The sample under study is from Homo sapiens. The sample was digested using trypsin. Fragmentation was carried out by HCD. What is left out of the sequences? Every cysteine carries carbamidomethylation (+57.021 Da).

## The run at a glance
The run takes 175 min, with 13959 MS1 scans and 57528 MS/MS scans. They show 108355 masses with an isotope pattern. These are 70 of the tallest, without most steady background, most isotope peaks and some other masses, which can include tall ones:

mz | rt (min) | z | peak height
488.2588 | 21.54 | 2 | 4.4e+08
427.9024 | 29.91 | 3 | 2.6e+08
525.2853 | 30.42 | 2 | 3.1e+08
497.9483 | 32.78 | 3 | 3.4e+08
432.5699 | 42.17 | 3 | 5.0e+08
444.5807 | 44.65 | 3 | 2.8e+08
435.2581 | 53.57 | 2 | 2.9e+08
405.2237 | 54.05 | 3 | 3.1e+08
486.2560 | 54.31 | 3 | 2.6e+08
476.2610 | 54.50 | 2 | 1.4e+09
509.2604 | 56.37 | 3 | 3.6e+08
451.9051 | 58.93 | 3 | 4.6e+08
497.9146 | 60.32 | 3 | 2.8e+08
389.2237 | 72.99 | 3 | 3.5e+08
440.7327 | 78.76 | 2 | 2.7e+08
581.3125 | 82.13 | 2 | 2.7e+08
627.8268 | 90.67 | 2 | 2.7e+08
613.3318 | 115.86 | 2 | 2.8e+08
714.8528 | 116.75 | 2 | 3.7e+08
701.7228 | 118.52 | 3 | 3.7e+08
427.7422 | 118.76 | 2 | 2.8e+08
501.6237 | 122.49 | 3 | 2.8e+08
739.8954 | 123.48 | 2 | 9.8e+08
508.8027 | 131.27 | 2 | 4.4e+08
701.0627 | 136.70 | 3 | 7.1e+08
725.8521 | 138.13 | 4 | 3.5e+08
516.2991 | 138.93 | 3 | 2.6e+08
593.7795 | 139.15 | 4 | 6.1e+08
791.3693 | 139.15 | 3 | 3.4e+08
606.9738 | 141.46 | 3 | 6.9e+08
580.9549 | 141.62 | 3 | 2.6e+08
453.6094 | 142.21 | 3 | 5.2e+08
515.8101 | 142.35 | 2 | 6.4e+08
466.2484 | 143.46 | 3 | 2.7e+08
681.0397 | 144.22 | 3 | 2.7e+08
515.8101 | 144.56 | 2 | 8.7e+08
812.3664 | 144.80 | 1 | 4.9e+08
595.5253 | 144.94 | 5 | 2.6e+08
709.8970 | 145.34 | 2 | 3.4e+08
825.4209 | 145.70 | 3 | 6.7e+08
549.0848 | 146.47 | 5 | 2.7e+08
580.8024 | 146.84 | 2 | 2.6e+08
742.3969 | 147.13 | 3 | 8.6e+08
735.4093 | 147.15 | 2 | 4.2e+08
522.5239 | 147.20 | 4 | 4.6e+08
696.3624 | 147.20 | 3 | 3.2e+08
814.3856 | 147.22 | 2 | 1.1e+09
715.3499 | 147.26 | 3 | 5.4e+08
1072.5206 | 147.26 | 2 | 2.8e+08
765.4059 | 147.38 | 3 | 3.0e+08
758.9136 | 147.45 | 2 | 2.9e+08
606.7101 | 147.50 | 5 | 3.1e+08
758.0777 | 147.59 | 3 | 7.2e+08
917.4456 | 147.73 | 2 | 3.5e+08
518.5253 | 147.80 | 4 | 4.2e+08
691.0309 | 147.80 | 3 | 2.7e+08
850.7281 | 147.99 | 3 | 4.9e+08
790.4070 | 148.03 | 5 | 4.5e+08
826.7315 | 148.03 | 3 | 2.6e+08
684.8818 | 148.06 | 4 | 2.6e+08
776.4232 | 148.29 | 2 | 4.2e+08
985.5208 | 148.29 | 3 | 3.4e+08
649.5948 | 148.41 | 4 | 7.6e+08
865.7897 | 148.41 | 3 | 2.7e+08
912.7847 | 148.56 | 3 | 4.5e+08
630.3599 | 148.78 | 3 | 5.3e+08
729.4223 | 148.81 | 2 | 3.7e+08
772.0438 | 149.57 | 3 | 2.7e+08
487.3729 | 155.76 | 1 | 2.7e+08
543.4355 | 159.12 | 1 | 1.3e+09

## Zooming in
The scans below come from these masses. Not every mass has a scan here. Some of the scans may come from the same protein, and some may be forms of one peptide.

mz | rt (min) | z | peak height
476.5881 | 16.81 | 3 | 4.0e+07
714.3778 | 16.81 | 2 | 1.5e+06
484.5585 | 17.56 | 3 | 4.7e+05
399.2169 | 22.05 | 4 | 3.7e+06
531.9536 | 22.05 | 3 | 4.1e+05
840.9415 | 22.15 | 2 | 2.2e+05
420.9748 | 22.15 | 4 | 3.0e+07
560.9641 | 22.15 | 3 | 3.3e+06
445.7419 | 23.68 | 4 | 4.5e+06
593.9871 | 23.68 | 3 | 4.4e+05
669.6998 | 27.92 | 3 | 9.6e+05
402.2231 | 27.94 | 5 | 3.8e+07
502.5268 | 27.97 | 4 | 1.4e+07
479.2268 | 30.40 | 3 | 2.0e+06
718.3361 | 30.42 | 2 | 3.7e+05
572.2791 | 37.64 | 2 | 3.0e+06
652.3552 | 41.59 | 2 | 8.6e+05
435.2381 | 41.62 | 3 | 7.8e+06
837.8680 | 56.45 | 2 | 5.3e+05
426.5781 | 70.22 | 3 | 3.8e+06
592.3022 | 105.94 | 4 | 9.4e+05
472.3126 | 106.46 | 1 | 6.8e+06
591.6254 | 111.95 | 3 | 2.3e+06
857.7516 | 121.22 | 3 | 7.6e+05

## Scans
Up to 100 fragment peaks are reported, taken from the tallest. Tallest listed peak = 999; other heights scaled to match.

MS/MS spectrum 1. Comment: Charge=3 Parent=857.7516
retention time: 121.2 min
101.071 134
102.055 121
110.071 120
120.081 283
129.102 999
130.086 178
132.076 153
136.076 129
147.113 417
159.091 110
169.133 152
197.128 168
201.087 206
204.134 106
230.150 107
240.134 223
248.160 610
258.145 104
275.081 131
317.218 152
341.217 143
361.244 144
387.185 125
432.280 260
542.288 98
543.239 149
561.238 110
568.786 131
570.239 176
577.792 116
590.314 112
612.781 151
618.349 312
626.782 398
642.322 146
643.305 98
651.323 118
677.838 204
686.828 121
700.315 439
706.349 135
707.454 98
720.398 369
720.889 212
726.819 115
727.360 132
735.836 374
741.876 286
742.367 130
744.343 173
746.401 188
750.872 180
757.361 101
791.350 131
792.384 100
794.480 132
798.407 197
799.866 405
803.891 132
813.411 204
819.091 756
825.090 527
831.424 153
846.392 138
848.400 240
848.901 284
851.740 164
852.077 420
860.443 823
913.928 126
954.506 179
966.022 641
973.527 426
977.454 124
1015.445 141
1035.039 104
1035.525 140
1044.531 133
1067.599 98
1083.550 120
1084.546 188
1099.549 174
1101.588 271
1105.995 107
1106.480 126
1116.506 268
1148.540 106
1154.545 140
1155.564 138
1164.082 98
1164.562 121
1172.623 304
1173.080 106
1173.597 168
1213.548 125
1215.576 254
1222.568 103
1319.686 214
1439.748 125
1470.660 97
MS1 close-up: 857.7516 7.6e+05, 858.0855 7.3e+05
Putative peptide: KEESS[Phospho]PSRSALFAQLNQGEAITK (70%) / KEES[Phospho]SPSRSALFAQLNQGEAITK (30%)
Protein: Adenylyl cyclase-associated protein 2 (CAP2, P40123)
Ions assigned (first sequence): y1 (147.113), y2 (248.160), y3 (361.244), y4 (432.280), y6 (618.349), y7 (746.401), y8 (860.443), y9 (973.527), y10 (1101.588), y11 (1172.623), y12 (1319.686), y18^2 (966.022), b2 (258.145), b3 (387.185), b10^2 (570.239), b11^2 (626.782), b12^2 (700.315), b13 (1470.660), b13^2 (735.836), b14^2 (799.866), b17^2 (977.454), b20^2 (1105.995), y1-H2O (129.102), y1-NH3 (130.086), y10-H2O^2 (542.288), y21-H2O^2 (1148.540), y22-H3PO4^2 (1173.080), y22-NH3^2 (1213.548), b2-H2O (240.134), b5-H3PO4 (543.239), b10-H2O^2 (561.238), b11-H3PO4^2 (577.792), b12-H3PO4^2 (651.323), b13-H2O^2 (726.819), b14-H3PO4^2 (750.872), b14-NH3^2 (791.350), b22-H3PO4^2 (1164.082), a2 (230.150), parent-H3PO4^3 (825.090), parent-H2O^3 (851.740), parent-NH3^3 (852.077), int(EA) (201.087), imm. Q (101.071), imm. E (102.055), imm. F (120.081)

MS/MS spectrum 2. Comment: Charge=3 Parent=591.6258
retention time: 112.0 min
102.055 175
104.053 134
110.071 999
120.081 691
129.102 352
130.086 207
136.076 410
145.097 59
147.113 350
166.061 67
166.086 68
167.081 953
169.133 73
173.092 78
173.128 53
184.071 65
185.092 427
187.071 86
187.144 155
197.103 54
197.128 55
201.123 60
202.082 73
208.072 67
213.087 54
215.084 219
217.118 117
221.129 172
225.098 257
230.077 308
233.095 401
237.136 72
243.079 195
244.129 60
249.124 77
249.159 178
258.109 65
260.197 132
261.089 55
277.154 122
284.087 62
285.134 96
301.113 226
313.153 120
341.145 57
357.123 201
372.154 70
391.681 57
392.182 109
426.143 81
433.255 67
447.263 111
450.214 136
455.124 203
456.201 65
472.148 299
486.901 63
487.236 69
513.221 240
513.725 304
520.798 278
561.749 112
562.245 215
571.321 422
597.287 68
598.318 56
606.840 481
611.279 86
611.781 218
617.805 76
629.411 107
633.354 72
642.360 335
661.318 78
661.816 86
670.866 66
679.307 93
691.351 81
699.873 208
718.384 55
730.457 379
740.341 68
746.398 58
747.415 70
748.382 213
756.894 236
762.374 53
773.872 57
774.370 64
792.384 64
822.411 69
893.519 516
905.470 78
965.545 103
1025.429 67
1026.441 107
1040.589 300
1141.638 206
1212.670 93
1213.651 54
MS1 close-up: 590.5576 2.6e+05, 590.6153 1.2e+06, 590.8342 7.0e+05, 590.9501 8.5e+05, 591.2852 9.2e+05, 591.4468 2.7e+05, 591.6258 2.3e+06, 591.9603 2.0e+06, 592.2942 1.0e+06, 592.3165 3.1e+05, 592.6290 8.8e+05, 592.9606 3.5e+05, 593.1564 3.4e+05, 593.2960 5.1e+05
Putative peptide: EMNDAATFYTNRVLK (99%)
Protein: Adenylyl cyclase-associated protein 2 (CAP2, P40123)
Ions assigned: y1 (147.113), y2 (260.197), y5 (629.411), y6 (730.457), y7 (893.519), y7^2 (447.263), y8 (1040.589), y8^2 (520.798), y9 (1141.638), y9^2 (571.321), y10 (1212.670), y10^2 (606.840), y11^2 (642.360), y12^2 (699.873), y13^2 (756.894), y14^2 (822.411), b2 (261.089), y1-H2O (129.102), y1-NH3 (130.086), y11-H2O^2 (633.354), y13-NH3^2 (748.382), b2-H2O (243.079), b3-H2O (357.123), b4-H2O (472.148), a1 (102.055), a2 (233.095), int(AT-CO) (145.097), int(AT) (173.092), int(DA) (187.071), int(ND-CO) (202.082), int(TF-CO) (221.129), int(ND) (230.077), int(AAT) (244.129), int(TF) (249.124), int(DAA) (258.109), int(NDA) (301.113), int(NDAA) (372.154), imm. M (104.053), imm. F (120.081), imm. Y (136.076)

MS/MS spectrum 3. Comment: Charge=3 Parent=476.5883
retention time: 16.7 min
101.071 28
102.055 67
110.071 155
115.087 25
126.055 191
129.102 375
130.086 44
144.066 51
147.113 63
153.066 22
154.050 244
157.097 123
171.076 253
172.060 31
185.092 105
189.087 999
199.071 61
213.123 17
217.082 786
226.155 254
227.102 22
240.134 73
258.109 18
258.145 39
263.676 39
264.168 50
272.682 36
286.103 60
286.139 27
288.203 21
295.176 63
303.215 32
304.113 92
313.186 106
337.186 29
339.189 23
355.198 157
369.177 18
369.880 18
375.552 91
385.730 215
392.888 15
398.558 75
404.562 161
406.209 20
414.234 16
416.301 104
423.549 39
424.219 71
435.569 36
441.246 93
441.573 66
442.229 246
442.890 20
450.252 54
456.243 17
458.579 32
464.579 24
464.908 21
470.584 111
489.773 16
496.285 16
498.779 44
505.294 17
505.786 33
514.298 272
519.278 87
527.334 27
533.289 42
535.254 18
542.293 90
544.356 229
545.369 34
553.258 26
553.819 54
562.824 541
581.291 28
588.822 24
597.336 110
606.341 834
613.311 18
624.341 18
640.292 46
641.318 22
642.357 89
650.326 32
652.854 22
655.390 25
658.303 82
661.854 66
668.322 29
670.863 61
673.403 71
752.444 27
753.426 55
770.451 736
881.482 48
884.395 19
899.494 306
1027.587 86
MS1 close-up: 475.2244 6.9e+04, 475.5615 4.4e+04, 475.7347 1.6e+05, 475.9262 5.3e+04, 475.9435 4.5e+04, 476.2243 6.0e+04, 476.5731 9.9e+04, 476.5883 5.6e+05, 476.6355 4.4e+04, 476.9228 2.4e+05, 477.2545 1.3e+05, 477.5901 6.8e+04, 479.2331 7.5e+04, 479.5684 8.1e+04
Putative peptide: SESPKEPEQLRK (99%)
Protein: Heterogeneous nuclear ribonucleoprotein A1 (HNRNPA1, P09651) (or a close relative)
Ions assigned: y1 (147.113), y2 (303.215), y3 (416.301), y4 (544.356), y4^2 (272.682), y5 (673.403), y6 (770.451), y6^2 (385.730), y7 (899.494), y7^2 (450.252), y8 (1027.587), y8^2 (514.298), y9^2 (562.824), y9^3 (375.552), y10^2 (606.341), y10^3 (404.562), y11^2 (670.863), b2 (217.082), b3 (304.113), b6 (658.303), b8 (884.395), b11^2 (641.318), y1-H2O (129.102), y1-NH3 (130.086), y4-NH3 (527.334), y4-NH3^2 (264.168), y5-H2O (655.390), y6-H2O (752.444), y6-NH3 (753.426), y7-H2O (881.482), y7-H2O^2 (441.246), y8-H2O^2 (505.294), y8-NH3^2 (505.786), y9-H2O^2 (553.819), y10-H2O^2 (597.336), y11-H2O^2 (661.854), b2-H2O (199.071), b3-H2O (286.103), b6-H2O (640.292), b7-H2O^2 (369.177), a2 (189.087), parent-H2O^3 (470.584), int(SP-CO) (157.097), int(SP) (185.092), int(PK) (226.155), int(EP) (227.102), int(KE-H2O) (240.134), int(EQ) (258.109), int(KE) (258.145), int(SPK-H2O) (295.176), int(SPK) (313.186), int(PKE-H2O) (337.186), int(PKE) (355.198), int(ESPK) (442.229), int(PKEPE) (581.291), int(PEQLR) (624.341), imm. Q (101.071), imm. E (102.055)

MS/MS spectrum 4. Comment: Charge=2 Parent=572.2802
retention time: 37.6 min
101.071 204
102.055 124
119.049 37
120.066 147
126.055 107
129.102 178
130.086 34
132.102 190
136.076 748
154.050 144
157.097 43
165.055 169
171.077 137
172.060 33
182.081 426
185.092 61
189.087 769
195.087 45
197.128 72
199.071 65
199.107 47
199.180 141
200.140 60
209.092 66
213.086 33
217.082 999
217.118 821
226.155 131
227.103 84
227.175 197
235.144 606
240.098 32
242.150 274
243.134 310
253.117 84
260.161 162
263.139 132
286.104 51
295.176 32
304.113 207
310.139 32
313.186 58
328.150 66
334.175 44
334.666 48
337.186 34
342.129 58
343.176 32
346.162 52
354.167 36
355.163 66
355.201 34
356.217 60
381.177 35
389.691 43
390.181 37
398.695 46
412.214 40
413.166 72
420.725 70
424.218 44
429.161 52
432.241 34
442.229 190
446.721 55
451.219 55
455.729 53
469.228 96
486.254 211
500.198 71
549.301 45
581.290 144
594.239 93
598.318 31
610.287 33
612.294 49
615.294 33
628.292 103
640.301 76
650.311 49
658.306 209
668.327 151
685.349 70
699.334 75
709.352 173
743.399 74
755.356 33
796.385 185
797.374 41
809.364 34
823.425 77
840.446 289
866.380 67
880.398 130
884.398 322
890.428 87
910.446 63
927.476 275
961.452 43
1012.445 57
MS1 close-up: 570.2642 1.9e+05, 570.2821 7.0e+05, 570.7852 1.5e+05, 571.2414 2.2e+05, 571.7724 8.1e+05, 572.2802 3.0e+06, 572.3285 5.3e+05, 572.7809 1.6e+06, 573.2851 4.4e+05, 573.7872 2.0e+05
Relative to scan 3, the neutral mass is about 284.20 Da lighter. Recurring here: that scan's b2, b3, b6 and b8. Moved by the same mass: that scan's y3 to 132.102 (y1 here), y4 to 260.161 (y2 here), y6 to 486.254 (y4 here), y7 to 615.294 (y5 here), y8 to 743.399 (y6 here).
Putative peptide: SESPKEPEQL (99%)
Protein: Heterogeneous nuclear ribonucleoprotein A1 (HNRNPA1, P09651) (or a close relative)
Ions assigned: y1 (132.102), y2 (260.161), y4 (486.254), y5 (615.294), y6 (743.399), y7 (840.446), y7^2 (420.725), y8 (927.476), b2 (217.082), b3 (304.113), b6 (658.306), b7 (755.356), b8 (884.398), b9 (1012.445), y2-H2O (242.150), y2-NH3 (243.134), y4-NH3 (469.228), y7-NH3 (823.425), y7-NH3^2 (412.214), y8-NH3 (910.446), y8-NH3^2 (455.729), b2-H2O (199.071), b3-H2O (286.104), b6-H2O (640.301), b8-H2O (866.380), a2 (189.087), int(SPK-H2O) (295.176), int(SPK) (313.186), int(PEQ) (355.163), int(ESPK) (442.229), int(PKEPE) (581.290), int(PKEPEQ) (709.352), imm. Q (101.071), imm. E (102.055)

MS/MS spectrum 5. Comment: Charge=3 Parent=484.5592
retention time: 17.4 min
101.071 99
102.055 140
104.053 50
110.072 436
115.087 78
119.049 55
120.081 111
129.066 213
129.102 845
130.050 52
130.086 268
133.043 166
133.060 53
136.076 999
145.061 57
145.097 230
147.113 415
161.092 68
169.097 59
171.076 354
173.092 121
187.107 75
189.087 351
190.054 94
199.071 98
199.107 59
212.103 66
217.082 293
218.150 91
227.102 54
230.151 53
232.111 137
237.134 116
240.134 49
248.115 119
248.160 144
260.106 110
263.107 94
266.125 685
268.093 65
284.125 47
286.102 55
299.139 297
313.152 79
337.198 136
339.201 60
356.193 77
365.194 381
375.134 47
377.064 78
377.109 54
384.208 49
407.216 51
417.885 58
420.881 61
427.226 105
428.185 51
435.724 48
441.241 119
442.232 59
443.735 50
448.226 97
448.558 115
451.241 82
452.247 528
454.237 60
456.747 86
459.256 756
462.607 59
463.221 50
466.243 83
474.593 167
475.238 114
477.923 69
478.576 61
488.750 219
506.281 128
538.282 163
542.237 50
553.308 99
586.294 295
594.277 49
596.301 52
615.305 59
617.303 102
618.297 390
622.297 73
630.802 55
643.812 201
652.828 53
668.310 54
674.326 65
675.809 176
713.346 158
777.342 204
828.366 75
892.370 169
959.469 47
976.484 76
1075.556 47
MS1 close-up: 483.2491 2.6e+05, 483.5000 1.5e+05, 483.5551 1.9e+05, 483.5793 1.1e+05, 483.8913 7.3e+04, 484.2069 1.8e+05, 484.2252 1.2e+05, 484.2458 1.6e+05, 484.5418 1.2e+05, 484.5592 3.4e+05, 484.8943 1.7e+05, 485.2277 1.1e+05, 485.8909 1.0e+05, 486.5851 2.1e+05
Putative peptide: TDCVVM[Oxidation]RDPNTK (99%)
Protein: Heterogeneous nuclear ribonucleoprotein A1 (HNRNPA1, P09651) (or a close relative)
Ions assigned: y1 (147.113), y2 (248.160), y4 (459.256), y8 (976.484), y8^2 (488.750), y9 (1075.556), y9^2 (538.282), y10^2 (618.297), y11^2 (675.809), b2 (217.082), b3 (377.109), y1-H2O (129.102), y1-NH3 (130.086), y2-H2O (230.151), y3-NH3^2 (173.092), y4-H2O (441.241), y4-NH3 (442.232), y8-NH3 (959.469), y8-CH4SO^2 (456.747), y9-CH4SO^2 (506.281), y10-CH4SO^2 (586.294), y11-CH4SO^2 (643.812), b2-H2O (199.071), a2 (189.087), int(PNT) (313.152), int(DCV) (375.134), imm. M (104.053), imm. C(cam) (133.043)

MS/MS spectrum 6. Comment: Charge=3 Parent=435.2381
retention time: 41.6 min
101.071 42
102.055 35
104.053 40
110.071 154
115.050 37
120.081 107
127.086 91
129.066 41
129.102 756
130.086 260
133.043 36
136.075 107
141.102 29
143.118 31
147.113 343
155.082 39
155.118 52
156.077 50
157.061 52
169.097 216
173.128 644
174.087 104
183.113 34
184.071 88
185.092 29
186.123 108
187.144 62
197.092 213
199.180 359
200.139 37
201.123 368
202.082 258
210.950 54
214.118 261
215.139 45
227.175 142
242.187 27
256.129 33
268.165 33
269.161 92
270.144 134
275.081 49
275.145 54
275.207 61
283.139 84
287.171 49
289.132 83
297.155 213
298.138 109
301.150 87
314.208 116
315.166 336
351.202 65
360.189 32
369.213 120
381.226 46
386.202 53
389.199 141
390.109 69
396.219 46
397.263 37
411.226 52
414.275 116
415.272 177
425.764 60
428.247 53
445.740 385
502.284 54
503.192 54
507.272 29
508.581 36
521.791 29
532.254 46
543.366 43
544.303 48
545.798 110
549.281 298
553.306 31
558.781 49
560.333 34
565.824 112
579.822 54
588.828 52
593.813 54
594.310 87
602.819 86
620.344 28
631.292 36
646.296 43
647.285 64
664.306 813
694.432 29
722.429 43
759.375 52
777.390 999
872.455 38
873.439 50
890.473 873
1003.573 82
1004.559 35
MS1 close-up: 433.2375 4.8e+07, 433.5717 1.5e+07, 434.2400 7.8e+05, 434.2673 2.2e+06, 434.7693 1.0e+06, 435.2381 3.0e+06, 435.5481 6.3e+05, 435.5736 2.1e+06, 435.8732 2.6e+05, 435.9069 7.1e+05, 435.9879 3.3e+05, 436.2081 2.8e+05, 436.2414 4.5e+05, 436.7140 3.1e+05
Putative peptide: VNSIIIDNCKK (99%)
Protein: Adenylyl cyclase-associated protein 2 (CAP2, P40123)
Ions assigned: y1 (147.113), y2 (275.207), y4 (549.281), y4^2 (275.145), y5 (664.306), y6 (777.390), y6^2 (389.199), y7 (890.473), y7^2 (445.740), y8^2 (502.284), y9^2 (545.798), y10^2 (602.819), b2 (214.118), b3 (301.150), y1-H2O (129.102), y1-NH3 (130.086), y4-NH3 (532.254), y5-H2O (646.296), y5-NH3 (647.285), y6-H2O (759.375), y7-H2O (872.455), y7-NH3 (873.439), y10-H2O^2 (593.813), y10-NH3^2 (594.310), b2-NH3 (197.092), b3-H2O (283.139), b4-H2O (396.219), a2 (186.123), int(SI-CO) (173.128), int(NS-CO) (174.087), int(SI-H2O) (183.113), int(NS-H2O) (184.071), int(II-CO) (199.180), int(SI) (201.123), int(NS) (202.082), int(II) (227.175), int(NC) (275.081), int(CK) (289.132), int(NSI-H2O) (297.155), int(SII) (314.208), int(NSI) (315.166), int(DNC) (390.109), int(NSII) (428.247), int(IDNC) (503.192), imm. C(cam) (133.043)

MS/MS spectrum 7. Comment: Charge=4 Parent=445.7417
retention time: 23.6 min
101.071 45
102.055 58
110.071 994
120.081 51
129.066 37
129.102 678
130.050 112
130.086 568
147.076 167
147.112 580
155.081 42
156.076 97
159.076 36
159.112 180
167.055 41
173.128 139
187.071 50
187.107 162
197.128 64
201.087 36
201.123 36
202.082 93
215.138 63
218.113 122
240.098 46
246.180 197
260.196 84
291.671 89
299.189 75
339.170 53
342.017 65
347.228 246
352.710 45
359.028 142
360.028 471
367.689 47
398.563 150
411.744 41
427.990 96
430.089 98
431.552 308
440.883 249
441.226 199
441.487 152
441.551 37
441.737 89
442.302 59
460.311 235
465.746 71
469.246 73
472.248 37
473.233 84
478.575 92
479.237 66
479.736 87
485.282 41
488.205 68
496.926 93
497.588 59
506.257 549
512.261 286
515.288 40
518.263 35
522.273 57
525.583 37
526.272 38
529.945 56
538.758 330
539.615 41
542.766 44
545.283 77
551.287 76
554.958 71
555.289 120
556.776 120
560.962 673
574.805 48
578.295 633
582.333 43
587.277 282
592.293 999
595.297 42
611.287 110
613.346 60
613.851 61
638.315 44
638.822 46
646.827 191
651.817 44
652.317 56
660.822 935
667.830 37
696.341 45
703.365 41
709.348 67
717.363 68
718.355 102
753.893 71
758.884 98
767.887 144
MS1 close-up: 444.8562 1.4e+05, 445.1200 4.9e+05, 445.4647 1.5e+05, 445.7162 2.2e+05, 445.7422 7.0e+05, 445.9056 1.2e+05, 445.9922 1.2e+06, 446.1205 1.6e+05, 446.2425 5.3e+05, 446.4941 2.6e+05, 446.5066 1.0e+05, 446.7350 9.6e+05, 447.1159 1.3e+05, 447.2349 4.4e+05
Putative peptide: VSREDSQRPGAHLTVK (99%)
Protein: Heterogeneous nuclear ribonucleoprotein A1 (HNRNPA1, P09651) (or a close relative)
Ions assigned: y1 (147.112), y2 (246.180), y3 (347.228), y4 (460.311), y5^2 (299.189), y8^2 (411.744), y11^3 (398.563), y15^3 (560.962), b2 (187.107), b4 (472.248), b5 (587.277), b8^2 (479.736), b10^2 (556.776), b11^2 (592.293), b12^2 (660.822), b12^3 (440.883), b13^2 (717.363), b13^3 (478.575), b14^2 (767.887), b14^3 (512.261), b15^3 (545.283), y1-H2O (129.102), y1-NH3 (130.086), y4-H2O (442.302), b12-H2O^2 (651.817), b14-H2O^2 (758.884), a2 (159.112), parent-NH3^4 (441.487), int(GA) (129.066), int(PG) (155.081), int(TV-CO) (173.128), int(LT-H2O) (197.128), int(TV) (201.123), int(LT) (215.138), int(SRED) (488.205), imm. Q (101.071), imm. E (102.055), imm. H (110.071), parent-NH3^4 13C (441.737), b12-H2O^2 13C (652.317)

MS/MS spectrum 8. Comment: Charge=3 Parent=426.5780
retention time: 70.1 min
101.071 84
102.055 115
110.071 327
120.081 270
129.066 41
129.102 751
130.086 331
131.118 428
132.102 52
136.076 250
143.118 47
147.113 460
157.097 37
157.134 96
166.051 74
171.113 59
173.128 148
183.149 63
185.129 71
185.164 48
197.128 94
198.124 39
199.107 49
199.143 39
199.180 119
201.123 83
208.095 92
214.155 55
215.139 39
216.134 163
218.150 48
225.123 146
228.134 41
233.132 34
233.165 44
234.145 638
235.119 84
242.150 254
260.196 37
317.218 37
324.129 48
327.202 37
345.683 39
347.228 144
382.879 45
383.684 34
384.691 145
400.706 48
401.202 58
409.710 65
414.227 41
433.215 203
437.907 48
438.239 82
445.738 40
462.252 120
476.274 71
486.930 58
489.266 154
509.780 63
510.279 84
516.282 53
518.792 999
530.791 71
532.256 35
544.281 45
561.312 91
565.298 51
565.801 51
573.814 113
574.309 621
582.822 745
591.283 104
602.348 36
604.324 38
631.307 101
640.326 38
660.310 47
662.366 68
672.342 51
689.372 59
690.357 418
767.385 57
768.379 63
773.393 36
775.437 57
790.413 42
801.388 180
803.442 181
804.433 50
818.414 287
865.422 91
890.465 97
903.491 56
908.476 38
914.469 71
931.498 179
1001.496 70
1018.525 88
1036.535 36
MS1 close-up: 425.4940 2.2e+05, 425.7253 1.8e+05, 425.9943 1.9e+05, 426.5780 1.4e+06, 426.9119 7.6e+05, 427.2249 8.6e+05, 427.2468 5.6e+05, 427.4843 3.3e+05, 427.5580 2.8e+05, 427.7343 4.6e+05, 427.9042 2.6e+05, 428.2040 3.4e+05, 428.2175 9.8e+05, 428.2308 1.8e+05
Putative peptide: LQLRYQEISK (99%)
Protein: NADH dehydrogenase [ubiquinone] 1 alpha subcomplex subunit 7 (NDUFA7, O95182)
Ions assigned: y1 (147.113), y2 (234.145), y3 (347.228), y4 (476.274), y5 (604.324), y6 (767.385), y7^2 (462.252), y8^2 (518.792), y9^2 (582.822), b2 (242.150), b7 (931.498), y1-H2O (129.102), y1-NH3 (130.086), y2-H2O (216.134), y8-NH3^2 (510.279), y9-H2O^2 (573.814), y9-NH3^2 (574.309), b2-NH3 (225.123), b7-NH3 (914.469), a2 (214.155), int(IS-CO) (173.128), int(IS) (201.123), int(QLRY) (561.312), imm. Q (101.071), imm. E (102.055), imm. Y (136.076)

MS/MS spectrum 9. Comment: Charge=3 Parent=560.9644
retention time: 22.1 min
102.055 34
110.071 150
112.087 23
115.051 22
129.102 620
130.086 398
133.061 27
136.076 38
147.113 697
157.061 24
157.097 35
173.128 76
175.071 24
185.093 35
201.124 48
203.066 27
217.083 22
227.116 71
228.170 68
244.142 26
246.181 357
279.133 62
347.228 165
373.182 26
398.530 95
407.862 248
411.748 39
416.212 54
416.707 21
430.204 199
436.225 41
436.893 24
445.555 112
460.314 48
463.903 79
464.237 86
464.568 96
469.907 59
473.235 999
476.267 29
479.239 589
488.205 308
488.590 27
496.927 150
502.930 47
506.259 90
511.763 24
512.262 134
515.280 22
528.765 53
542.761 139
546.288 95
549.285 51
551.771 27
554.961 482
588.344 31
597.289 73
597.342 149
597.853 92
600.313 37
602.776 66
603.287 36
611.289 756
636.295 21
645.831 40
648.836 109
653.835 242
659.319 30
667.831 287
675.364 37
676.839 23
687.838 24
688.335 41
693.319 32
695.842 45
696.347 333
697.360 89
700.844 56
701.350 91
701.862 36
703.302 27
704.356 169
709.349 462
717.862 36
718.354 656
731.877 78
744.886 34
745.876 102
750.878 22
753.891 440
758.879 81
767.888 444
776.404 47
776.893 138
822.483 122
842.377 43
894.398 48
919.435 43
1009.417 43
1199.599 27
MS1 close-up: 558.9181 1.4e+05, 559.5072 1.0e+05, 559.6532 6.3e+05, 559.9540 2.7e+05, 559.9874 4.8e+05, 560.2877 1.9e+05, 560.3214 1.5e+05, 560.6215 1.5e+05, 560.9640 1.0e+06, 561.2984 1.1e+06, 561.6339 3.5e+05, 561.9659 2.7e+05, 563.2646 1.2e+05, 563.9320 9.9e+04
Compared with scan 7, the neutral mass is about 99.07 Da lighter. Shared peaks include scan 7's y1, y2, y3, y4 and y8^2. Shifted by that mass, divided by the ion's charge: that scan's b4 to 373.182 (b3 here), b5 to 488.205 (b4 here), b8^2 to 430.204 (b7^2 here), b11^2 to 542.761 (b10^2 here), b12^2 to 611.289 (b11^2 here).
Putative peptide: SREDSQRPGAHLTVK (99%)
Protein: Heterogeneous nuclear ribonucleoprotein A1 (HNRNPA1, P09651) (or a close relative)
Ions assigned: y1 (147.113), y2 (246.181), y3 (347.228), y4 (460.314), y8 (822.483), y8^2 (411.748), y11^2 (597.342), b2 (244.142), b3 (373.182), b4 (488.205), b6 (703.302), b7^2 (430.204), b10^2 (542.761), b11^2 (611.289), b12^2 (667.831), b13^2 (718.354), b14^2 (767.888), y1-H2O (129.102), y1-NH3 (130.086), y2-H2O (228.170), b2-NH3 (227.116), b7-NH3 (842.377), b11-NH3^2 (602.776), b12-NH3^2 (659.319), b13-H2O^2 (709.349), b14-H2O^2 (758.879), parent-H2O^3 (554.961), int(TV-CO) (173.128), int(DS-CO) (175.071), int(TV) (201.124), int(DS) (203.066), imm. E (102.055), imm. H (110.071), imm. R-NH3 (112.087)

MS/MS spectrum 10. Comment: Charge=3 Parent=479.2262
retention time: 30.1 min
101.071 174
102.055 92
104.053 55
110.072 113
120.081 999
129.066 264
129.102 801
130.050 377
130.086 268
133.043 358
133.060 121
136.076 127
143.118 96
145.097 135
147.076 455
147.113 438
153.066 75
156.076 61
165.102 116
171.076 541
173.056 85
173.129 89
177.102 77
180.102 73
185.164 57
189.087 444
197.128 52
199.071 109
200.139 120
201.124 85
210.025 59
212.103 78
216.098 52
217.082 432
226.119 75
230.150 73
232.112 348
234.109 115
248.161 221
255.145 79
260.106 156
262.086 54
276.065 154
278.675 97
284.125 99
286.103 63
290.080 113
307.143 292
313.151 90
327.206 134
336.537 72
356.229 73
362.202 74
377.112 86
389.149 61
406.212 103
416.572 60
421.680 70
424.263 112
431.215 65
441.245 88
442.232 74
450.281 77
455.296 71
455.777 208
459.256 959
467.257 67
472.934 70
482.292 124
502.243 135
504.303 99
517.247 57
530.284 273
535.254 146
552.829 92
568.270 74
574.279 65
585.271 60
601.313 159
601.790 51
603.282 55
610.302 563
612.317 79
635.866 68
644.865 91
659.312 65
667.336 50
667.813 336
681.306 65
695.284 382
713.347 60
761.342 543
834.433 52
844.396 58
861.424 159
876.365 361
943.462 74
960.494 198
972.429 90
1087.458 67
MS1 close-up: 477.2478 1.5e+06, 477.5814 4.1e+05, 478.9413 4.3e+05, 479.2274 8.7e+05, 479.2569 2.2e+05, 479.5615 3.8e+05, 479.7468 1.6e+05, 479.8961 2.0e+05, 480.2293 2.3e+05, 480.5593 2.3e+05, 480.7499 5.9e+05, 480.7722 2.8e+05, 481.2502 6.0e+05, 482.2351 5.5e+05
Relative to scan 5, this peptide measures about 16.00 Da lighter. Shared peaks include that scan's b2, b3, y1, y2 and y4. Shifted by that mass, divided by the ion's charge: scan 5's y8 to 960.494, y9^2 to 530.284, y10^2 to 610.302, y11^2 to 667.813.
Putative peptide: TDCVVMRDPNTK (99%)
Protein: Heterogeneous nuclear ribonucleoprotein A1 (HNRNPA1, P09651) (or a close relative)
Ions assigned: y1 (147.113), y2 (248.161), y3 (362.202), y4 (459.256), y5 (574.279), y7 (861.424), y7^2 (431.215), y8 (960.494), y9^2 (530.284), y10^2 (610.302), y11^2 (667.813), b2 (217.082), b3 (377.112), y1-H2O (129.102), y1-NH3 (130.086), y2-H2O (230.150), y4-H2O (441.245), y4-NH3 (442.232), y8-NH3 (943.462), y10-NH3^2 (601.790), b2-H2O (199.071), a2 (189.087), int(PNT) (313.151), int(VMRD) (502.243), imm. M (104.053), imm. C(cam) (133.043)

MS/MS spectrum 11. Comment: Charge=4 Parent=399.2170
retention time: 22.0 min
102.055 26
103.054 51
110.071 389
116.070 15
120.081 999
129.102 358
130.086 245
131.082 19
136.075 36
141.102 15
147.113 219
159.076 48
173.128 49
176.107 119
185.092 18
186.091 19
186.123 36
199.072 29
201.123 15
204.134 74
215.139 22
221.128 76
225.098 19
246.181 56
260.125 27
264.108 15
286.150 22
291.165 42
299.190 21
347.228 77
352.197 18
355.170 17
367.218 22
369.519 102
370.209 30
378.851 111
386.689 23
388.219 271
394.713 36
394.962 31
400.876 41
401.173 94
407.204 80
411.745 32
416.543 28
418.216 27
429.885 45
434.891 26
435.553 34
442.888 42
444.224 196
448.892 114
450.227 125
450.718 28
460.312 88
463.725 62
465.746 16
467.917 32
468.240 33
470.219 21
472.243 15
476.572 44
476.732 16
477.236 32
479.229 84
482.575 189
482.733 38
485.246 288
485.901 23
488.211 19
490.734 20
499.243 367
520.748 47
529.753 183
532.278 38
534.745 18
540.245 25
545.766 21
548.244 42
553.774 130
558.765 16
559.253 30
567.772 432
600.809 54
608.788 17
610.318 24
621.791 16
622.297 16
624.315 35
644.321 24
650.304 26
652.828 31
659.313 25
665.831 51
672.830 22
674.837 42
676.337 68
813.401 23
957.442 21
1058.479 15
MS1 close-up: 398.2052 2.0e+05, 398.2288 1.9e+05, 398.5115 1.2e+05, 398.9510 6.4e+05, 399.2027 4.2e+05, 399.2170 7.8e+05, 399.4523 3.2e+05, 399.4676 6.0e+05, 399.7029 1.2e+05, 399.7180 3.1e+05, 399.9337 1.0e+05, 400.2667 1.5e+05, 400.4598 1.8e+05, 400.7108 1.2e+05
Compared with scan 9, this peptide measures about 87.03 Da lighter. Shared peaks include scan 9's y1, y2, y3, y4 and y8^2. Shifted by that mass, divided by the ion's charge: that scan's b3 to 286.150 (b2 here), b4 to 401.173 (b3 here), b7^2 to 386.689 (b6^2 here), b10^2 to 499.243 (b9^2 here), b11^2 to 567.772 (b10^2 here).
Putative peptide: REDSQRPGAHLTVK (99%)
Protein: Heterogeneous nuclear ribonucleoprotein A1 (HNRNPA1, P09651) (or a close relative)
Ions assigned: y1 (147.113), y2 (246.181), y3 (347.228), y4 (460.312), y5^2 (299.190), y8^2 (411.745), b2 (286.150), b3 (401.173), b4 (488.211), b6^2 (386.689), b8^2 (463.725), b9^2 (499.243), b10^2 (567.772), b10^3 (378.851), b11^2 (624.315), b11^3 (416.543), b12^2 (674.837), b12^3 (450.227), y1-H2O (129.102), y1-NH3 (130.086), b9-NH3^2 (490.734), b10-H2O^2 (558.765), b12-H2O^2 (665.831), parent-H2O^4 (394.713), parent-NH3^4 (394.962), int(HLT) (352.197), imm. E (102.055), imm. H (110.071)

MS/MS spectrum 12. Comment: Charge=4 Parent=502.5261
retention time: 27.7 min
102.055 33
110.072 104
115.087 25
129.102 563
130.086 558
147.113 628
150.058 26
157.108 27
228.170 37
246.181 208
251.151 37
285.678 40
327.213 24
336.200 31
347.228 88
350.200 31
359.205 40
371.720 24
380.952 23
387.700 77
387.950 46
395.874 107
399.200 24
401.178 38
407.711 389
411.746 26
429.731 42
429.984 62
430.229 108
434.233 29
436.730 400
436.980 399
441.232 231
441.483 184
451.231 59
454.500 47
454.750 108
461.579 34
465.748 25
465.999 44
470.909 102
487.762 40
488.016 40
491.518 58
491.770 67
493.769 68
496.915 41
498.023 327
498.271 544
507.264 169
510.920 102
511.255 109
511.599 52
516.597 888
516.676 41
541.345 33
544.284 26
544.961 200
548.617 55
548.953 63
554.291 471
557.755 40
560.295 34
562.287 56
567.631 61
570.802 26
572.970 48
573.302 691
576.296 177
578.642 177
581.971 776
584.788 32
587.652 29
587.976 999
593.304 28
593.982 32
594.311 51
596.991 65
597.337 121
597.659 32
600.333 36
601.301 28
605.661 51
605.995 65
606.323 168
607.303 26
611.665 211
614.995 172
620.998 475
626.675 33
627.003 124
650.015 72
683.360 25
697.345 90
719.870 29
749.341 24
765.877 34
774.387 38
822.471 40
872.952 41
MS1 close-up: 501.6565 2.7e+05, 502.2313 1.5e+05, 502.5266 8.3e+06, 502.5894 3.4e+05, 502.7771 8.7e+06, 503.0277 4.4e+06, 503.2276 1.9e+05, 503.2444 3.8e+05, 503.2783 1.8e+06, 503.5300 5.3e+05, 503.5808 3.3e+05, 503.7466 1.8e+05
Compared with scan 7, the neutral mass is about 227.14 Da heavier. Shared peaks include that scan's y1, y2, y3 and y8^2. Shifted by that mass, divided by the ion's charge: scan 7's b8^2 to 593.304 (b10^2 here), b12^2 to 774.387 (b14^2 here), b12^3 to 516.597 (b14^3 here), b13^3 to 554.291 (b15^3 here), b14^3 to 587.976 (b16^3 here).
Putative peptide: RAVSREDSQRPGAHLTVK (99%)
Protein: Heterogeneous nuclear ribonucleoprotein A1 (HNRNPA1, P09651) (or a close relative)
Ions assigned: y1 (147.113), y2 (246.181), y3 (347.228), y8 (822.471), y8^2 (411.746), y11^2 (597.337), y16^3 (593.982), b3 (327.213), b5^2 (285.678), b6^2 (350.200), b7^2 (407.711), b8^2 (451.231), b10^2 (593.304), b10^3 (395.874), b13^3 (470.909), b14^2 (774.387), b14^3 (516.597), b15^3 (554.291), b16^3 (587.976), b17^3 (620.998), y1-H2O (129.102), y1-NH3 (130.086), y2-H2O (228.170), b7-NH3^2 (399.200), b10-NH3^2 (584.788), b13-NH3^2 (697.345), b14-NH3^2 (765.877), b16-NH3^2 (872.952), parent-H2O^4 (498.023), parent-NH3^4 (498.271), int(HL) (251.151), int(RED) (401.178), imm. E (102.055), imm. H (110.072), y16^3 13C (594.311)

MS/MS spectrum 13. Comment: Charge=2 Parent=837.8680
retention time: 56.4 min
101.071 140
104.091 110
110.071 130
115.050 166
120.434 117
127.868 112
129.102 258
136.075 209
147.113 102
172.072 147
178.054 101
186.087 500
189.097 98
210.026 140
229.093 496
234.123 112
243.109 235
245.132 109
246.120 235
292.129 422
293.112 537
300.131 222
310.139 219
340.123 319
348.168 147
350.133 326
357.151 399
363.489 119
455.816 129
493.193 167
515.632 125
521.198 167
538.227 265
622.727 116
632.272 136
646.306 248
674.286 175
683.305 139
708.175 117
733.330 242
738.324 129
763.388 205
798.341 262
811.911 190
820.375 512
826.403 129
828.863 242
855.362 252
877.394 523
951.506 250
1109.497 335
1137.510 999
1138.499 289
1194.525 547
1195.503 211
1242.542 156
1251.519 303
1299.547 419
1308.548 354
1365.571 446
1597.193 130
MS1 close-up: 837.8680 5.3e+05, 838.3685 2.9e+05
Putative peptide: GGNFGGRSSGPYGGGGQY (99%)
Protein: Heterogeneous nuclear ribonucleoprotein A1 (HNRNPA1, P09651) (or a close relative)
Ions assigned: y2 (310.139), y6 (538.227), y8 (798.341), y9 (855.362), y13 (1242.542), y14 (1299.547), b2 (115.050), b3 (229.093), b7 (646.306), b8 (733.330), b9 (820.375), b10 (877.394), b12 (1137.510), b13 (1194.525), b15 (1308.548), b16 (1365.571), b16^2 (683.305), y2-H2O (292.129), y2-NH3 (293.112), y3-NH3 (350.133), y6-NH3 (521.198), b16-H2O^2 (674.286), b17-H2O^2 (738.324), parent-H2O^2 (828.863), int(GN) (172.072), int(GQ) (186.087), int(GGQ) (243.109), int(GGGQ) (300.131), imm. Q (101.071), imm. Y (136.075)

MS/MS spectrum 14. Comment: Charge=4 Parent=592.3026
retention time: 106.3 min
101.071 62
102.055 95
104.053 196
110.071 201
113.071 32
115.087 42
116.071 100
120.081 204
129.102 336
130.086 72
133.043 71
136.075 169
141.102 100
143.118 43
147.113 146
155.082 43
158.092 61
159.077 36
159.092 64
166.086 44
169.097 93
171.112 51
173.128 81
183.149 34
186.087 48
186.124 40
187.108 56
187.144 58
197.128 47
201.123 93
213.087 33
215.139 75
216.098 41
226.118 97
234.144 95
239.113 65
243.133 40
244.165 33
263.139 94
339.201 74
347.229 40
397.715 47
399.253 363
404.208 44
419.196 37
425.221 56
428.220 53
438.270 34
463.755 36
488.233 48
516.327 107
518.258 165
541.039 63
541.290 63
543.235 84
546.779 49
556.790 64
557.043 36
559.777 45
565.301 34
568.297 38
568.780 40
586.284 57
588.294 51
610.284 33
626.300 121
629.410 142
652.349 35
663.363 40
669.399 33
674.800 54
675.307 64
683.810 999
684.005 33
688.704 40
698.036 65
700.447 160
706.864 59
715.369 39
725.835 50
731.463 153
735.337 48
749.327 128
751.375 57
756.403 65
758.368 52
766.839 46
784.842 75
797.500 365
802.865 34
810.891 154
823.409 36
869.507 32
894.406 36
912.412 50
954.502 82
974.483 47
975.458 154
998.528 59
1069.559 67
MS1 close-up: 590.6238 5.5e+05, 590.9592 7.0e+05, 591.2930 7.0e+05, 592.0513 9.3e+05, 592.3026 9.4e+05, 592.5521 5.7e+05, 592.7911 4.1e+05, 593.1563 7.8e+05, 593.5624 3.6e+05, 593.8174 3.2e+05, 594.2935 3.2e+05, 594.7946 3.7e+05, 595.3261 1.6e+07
Putative peptide: RLQAGHGEWTDDMAPALGRVGK at M+1 (99%)
Protein: E3 ubiquitin-protein ligase MIB2 (MIB2, Q96AX9)
Ions assigned: y1 (147.113), y5 (516.327), y6 (629.410), y7 (700.447), y8 (797.500), y8^2 (399.253), y15^2 (823.409), b6 (663.363), b8^2 (425.221), b9^2 (518.258), b10^2 (568.780), b11^2 (626.300), b12^2 (683.810), b13^2 (749.327), b14^2 (784.842), y1-H2O (129.102), y1-NH3 (130.086), y2-H2O (186.124), y2-NH3 (187.108), y19-H2O^2 (975.458), b10-H2O^2 (559.777), b12-H2O^2 (674.800), b12-NH3^2 (675.307), int(AP-CO) (141.102), int(LG-CO) (143.118), int(AP) (169.097), int(LG) (171.112), int(PALG) (339.201), imm. Q (101.071), imm. E (102.055), imm. M (104.053), imm. H (110.071), imm. W (159.092)

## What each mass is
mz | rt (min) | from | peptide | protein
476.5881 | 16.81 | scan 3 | SESPKEPEQLRK | HNRNPA1 (or a close relative)
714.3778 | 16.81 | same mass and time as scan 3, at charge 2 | SESPKEPEQLRK | HNRNPA1 (or a close relative)
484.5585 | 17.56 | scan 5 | TDCVVM[Oxidation]RDPNTK | HNRNPA1 (or a close relative)
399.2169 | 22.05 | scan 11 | REDSQRPGAHLTVK | HNRNPA1 (or a close relative)
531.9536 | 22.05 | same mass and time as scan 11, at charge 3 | REDSQRPGAHLTVK | HNRNPA1 (or a close relative)
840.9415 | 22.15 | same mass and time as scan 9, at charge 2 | SREDSQRPGAHLTVK | HNRNPA1 (or a close relative)
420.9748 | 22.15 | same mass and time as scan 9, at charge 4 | SREDSQRPGAHLTVK | HNRNPA1 (or a close relative)
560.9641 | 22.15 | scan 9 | SREDSQRPGAHLTVK | HNRNPA1 (or a close relative)
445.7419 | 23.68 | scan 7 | VSREDSQRPGAHLTVK | HNRNPA1 (or a close relative)
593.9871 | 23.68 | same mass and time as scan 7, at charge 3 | VSREDSQRPGAHLTVK | HNRNPA1 (or a close relative)
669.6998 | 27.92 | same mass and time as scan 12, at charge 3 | RAVSREDSQRPGAHLTVK | HNRNPA1 (or a close relative)
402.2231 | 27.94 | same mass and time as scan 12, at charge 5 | RAVSREDSQRPGAHLTVK | HNRNPA1 (or a close relative)
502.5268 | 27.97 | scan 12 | RAVSREDSQRPGAHLTVK | HNRNPA1 (or a close relative)
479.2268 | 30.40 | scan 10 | TDCVVMRDPNTK | HNRNPA1 (or a close relative)
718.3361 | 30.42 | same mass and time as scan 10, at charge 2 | TDCVVMRDPNTK | HNRNPA1 (or a close relative)
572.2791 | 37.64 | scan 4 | SESPKEPEQL | HNRNPA1 (or a close relative)
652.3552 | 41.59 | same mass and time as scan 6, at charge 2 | VNSIIIDNCKK | CAP2
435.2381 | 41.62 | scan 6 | VNSIIIDNCKK | CAP2
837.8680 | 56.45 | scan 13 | GGNFGGRSSGPYGGGGQY | HNRNPA1 (or a close relative)
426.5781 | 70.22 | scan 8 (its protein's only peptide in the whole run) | LQLRYQEISK | NDUFA7 (rests on one peptide)
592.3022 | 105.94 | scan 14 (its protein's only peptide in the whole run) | RLQAGHGEWTDDMAPALGRVGK at M+1 | MIB2 (rests on one peptide)
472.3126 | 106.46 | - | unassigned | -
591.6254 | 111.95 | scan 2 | EMNDAATFYTNRVLK | CAP2
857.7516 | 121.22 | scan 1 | KEESS[Phospho]PSRSALFAQLNQGEAITK (site uncertain) | CAP2

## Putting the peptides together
- Scans 1, 2 and 6: 3 peptides of Adenylyl cyclase-associated protein 2 (CAP2, P40123). These scans cover residues 158-172, 253-275 and 370-380 of its 477 residues.
- Scans 3, 4, 5, 7, 9, 10, 11, 12 and 13: 8 peptides of Heterogeneous nuclear ribonucleoprotein A1 (HNRNPA1, P09651). These scans cover residues 4-15, 41-52, 88-105 and 330-347 of its 372 residues. Each could also come from a close relative.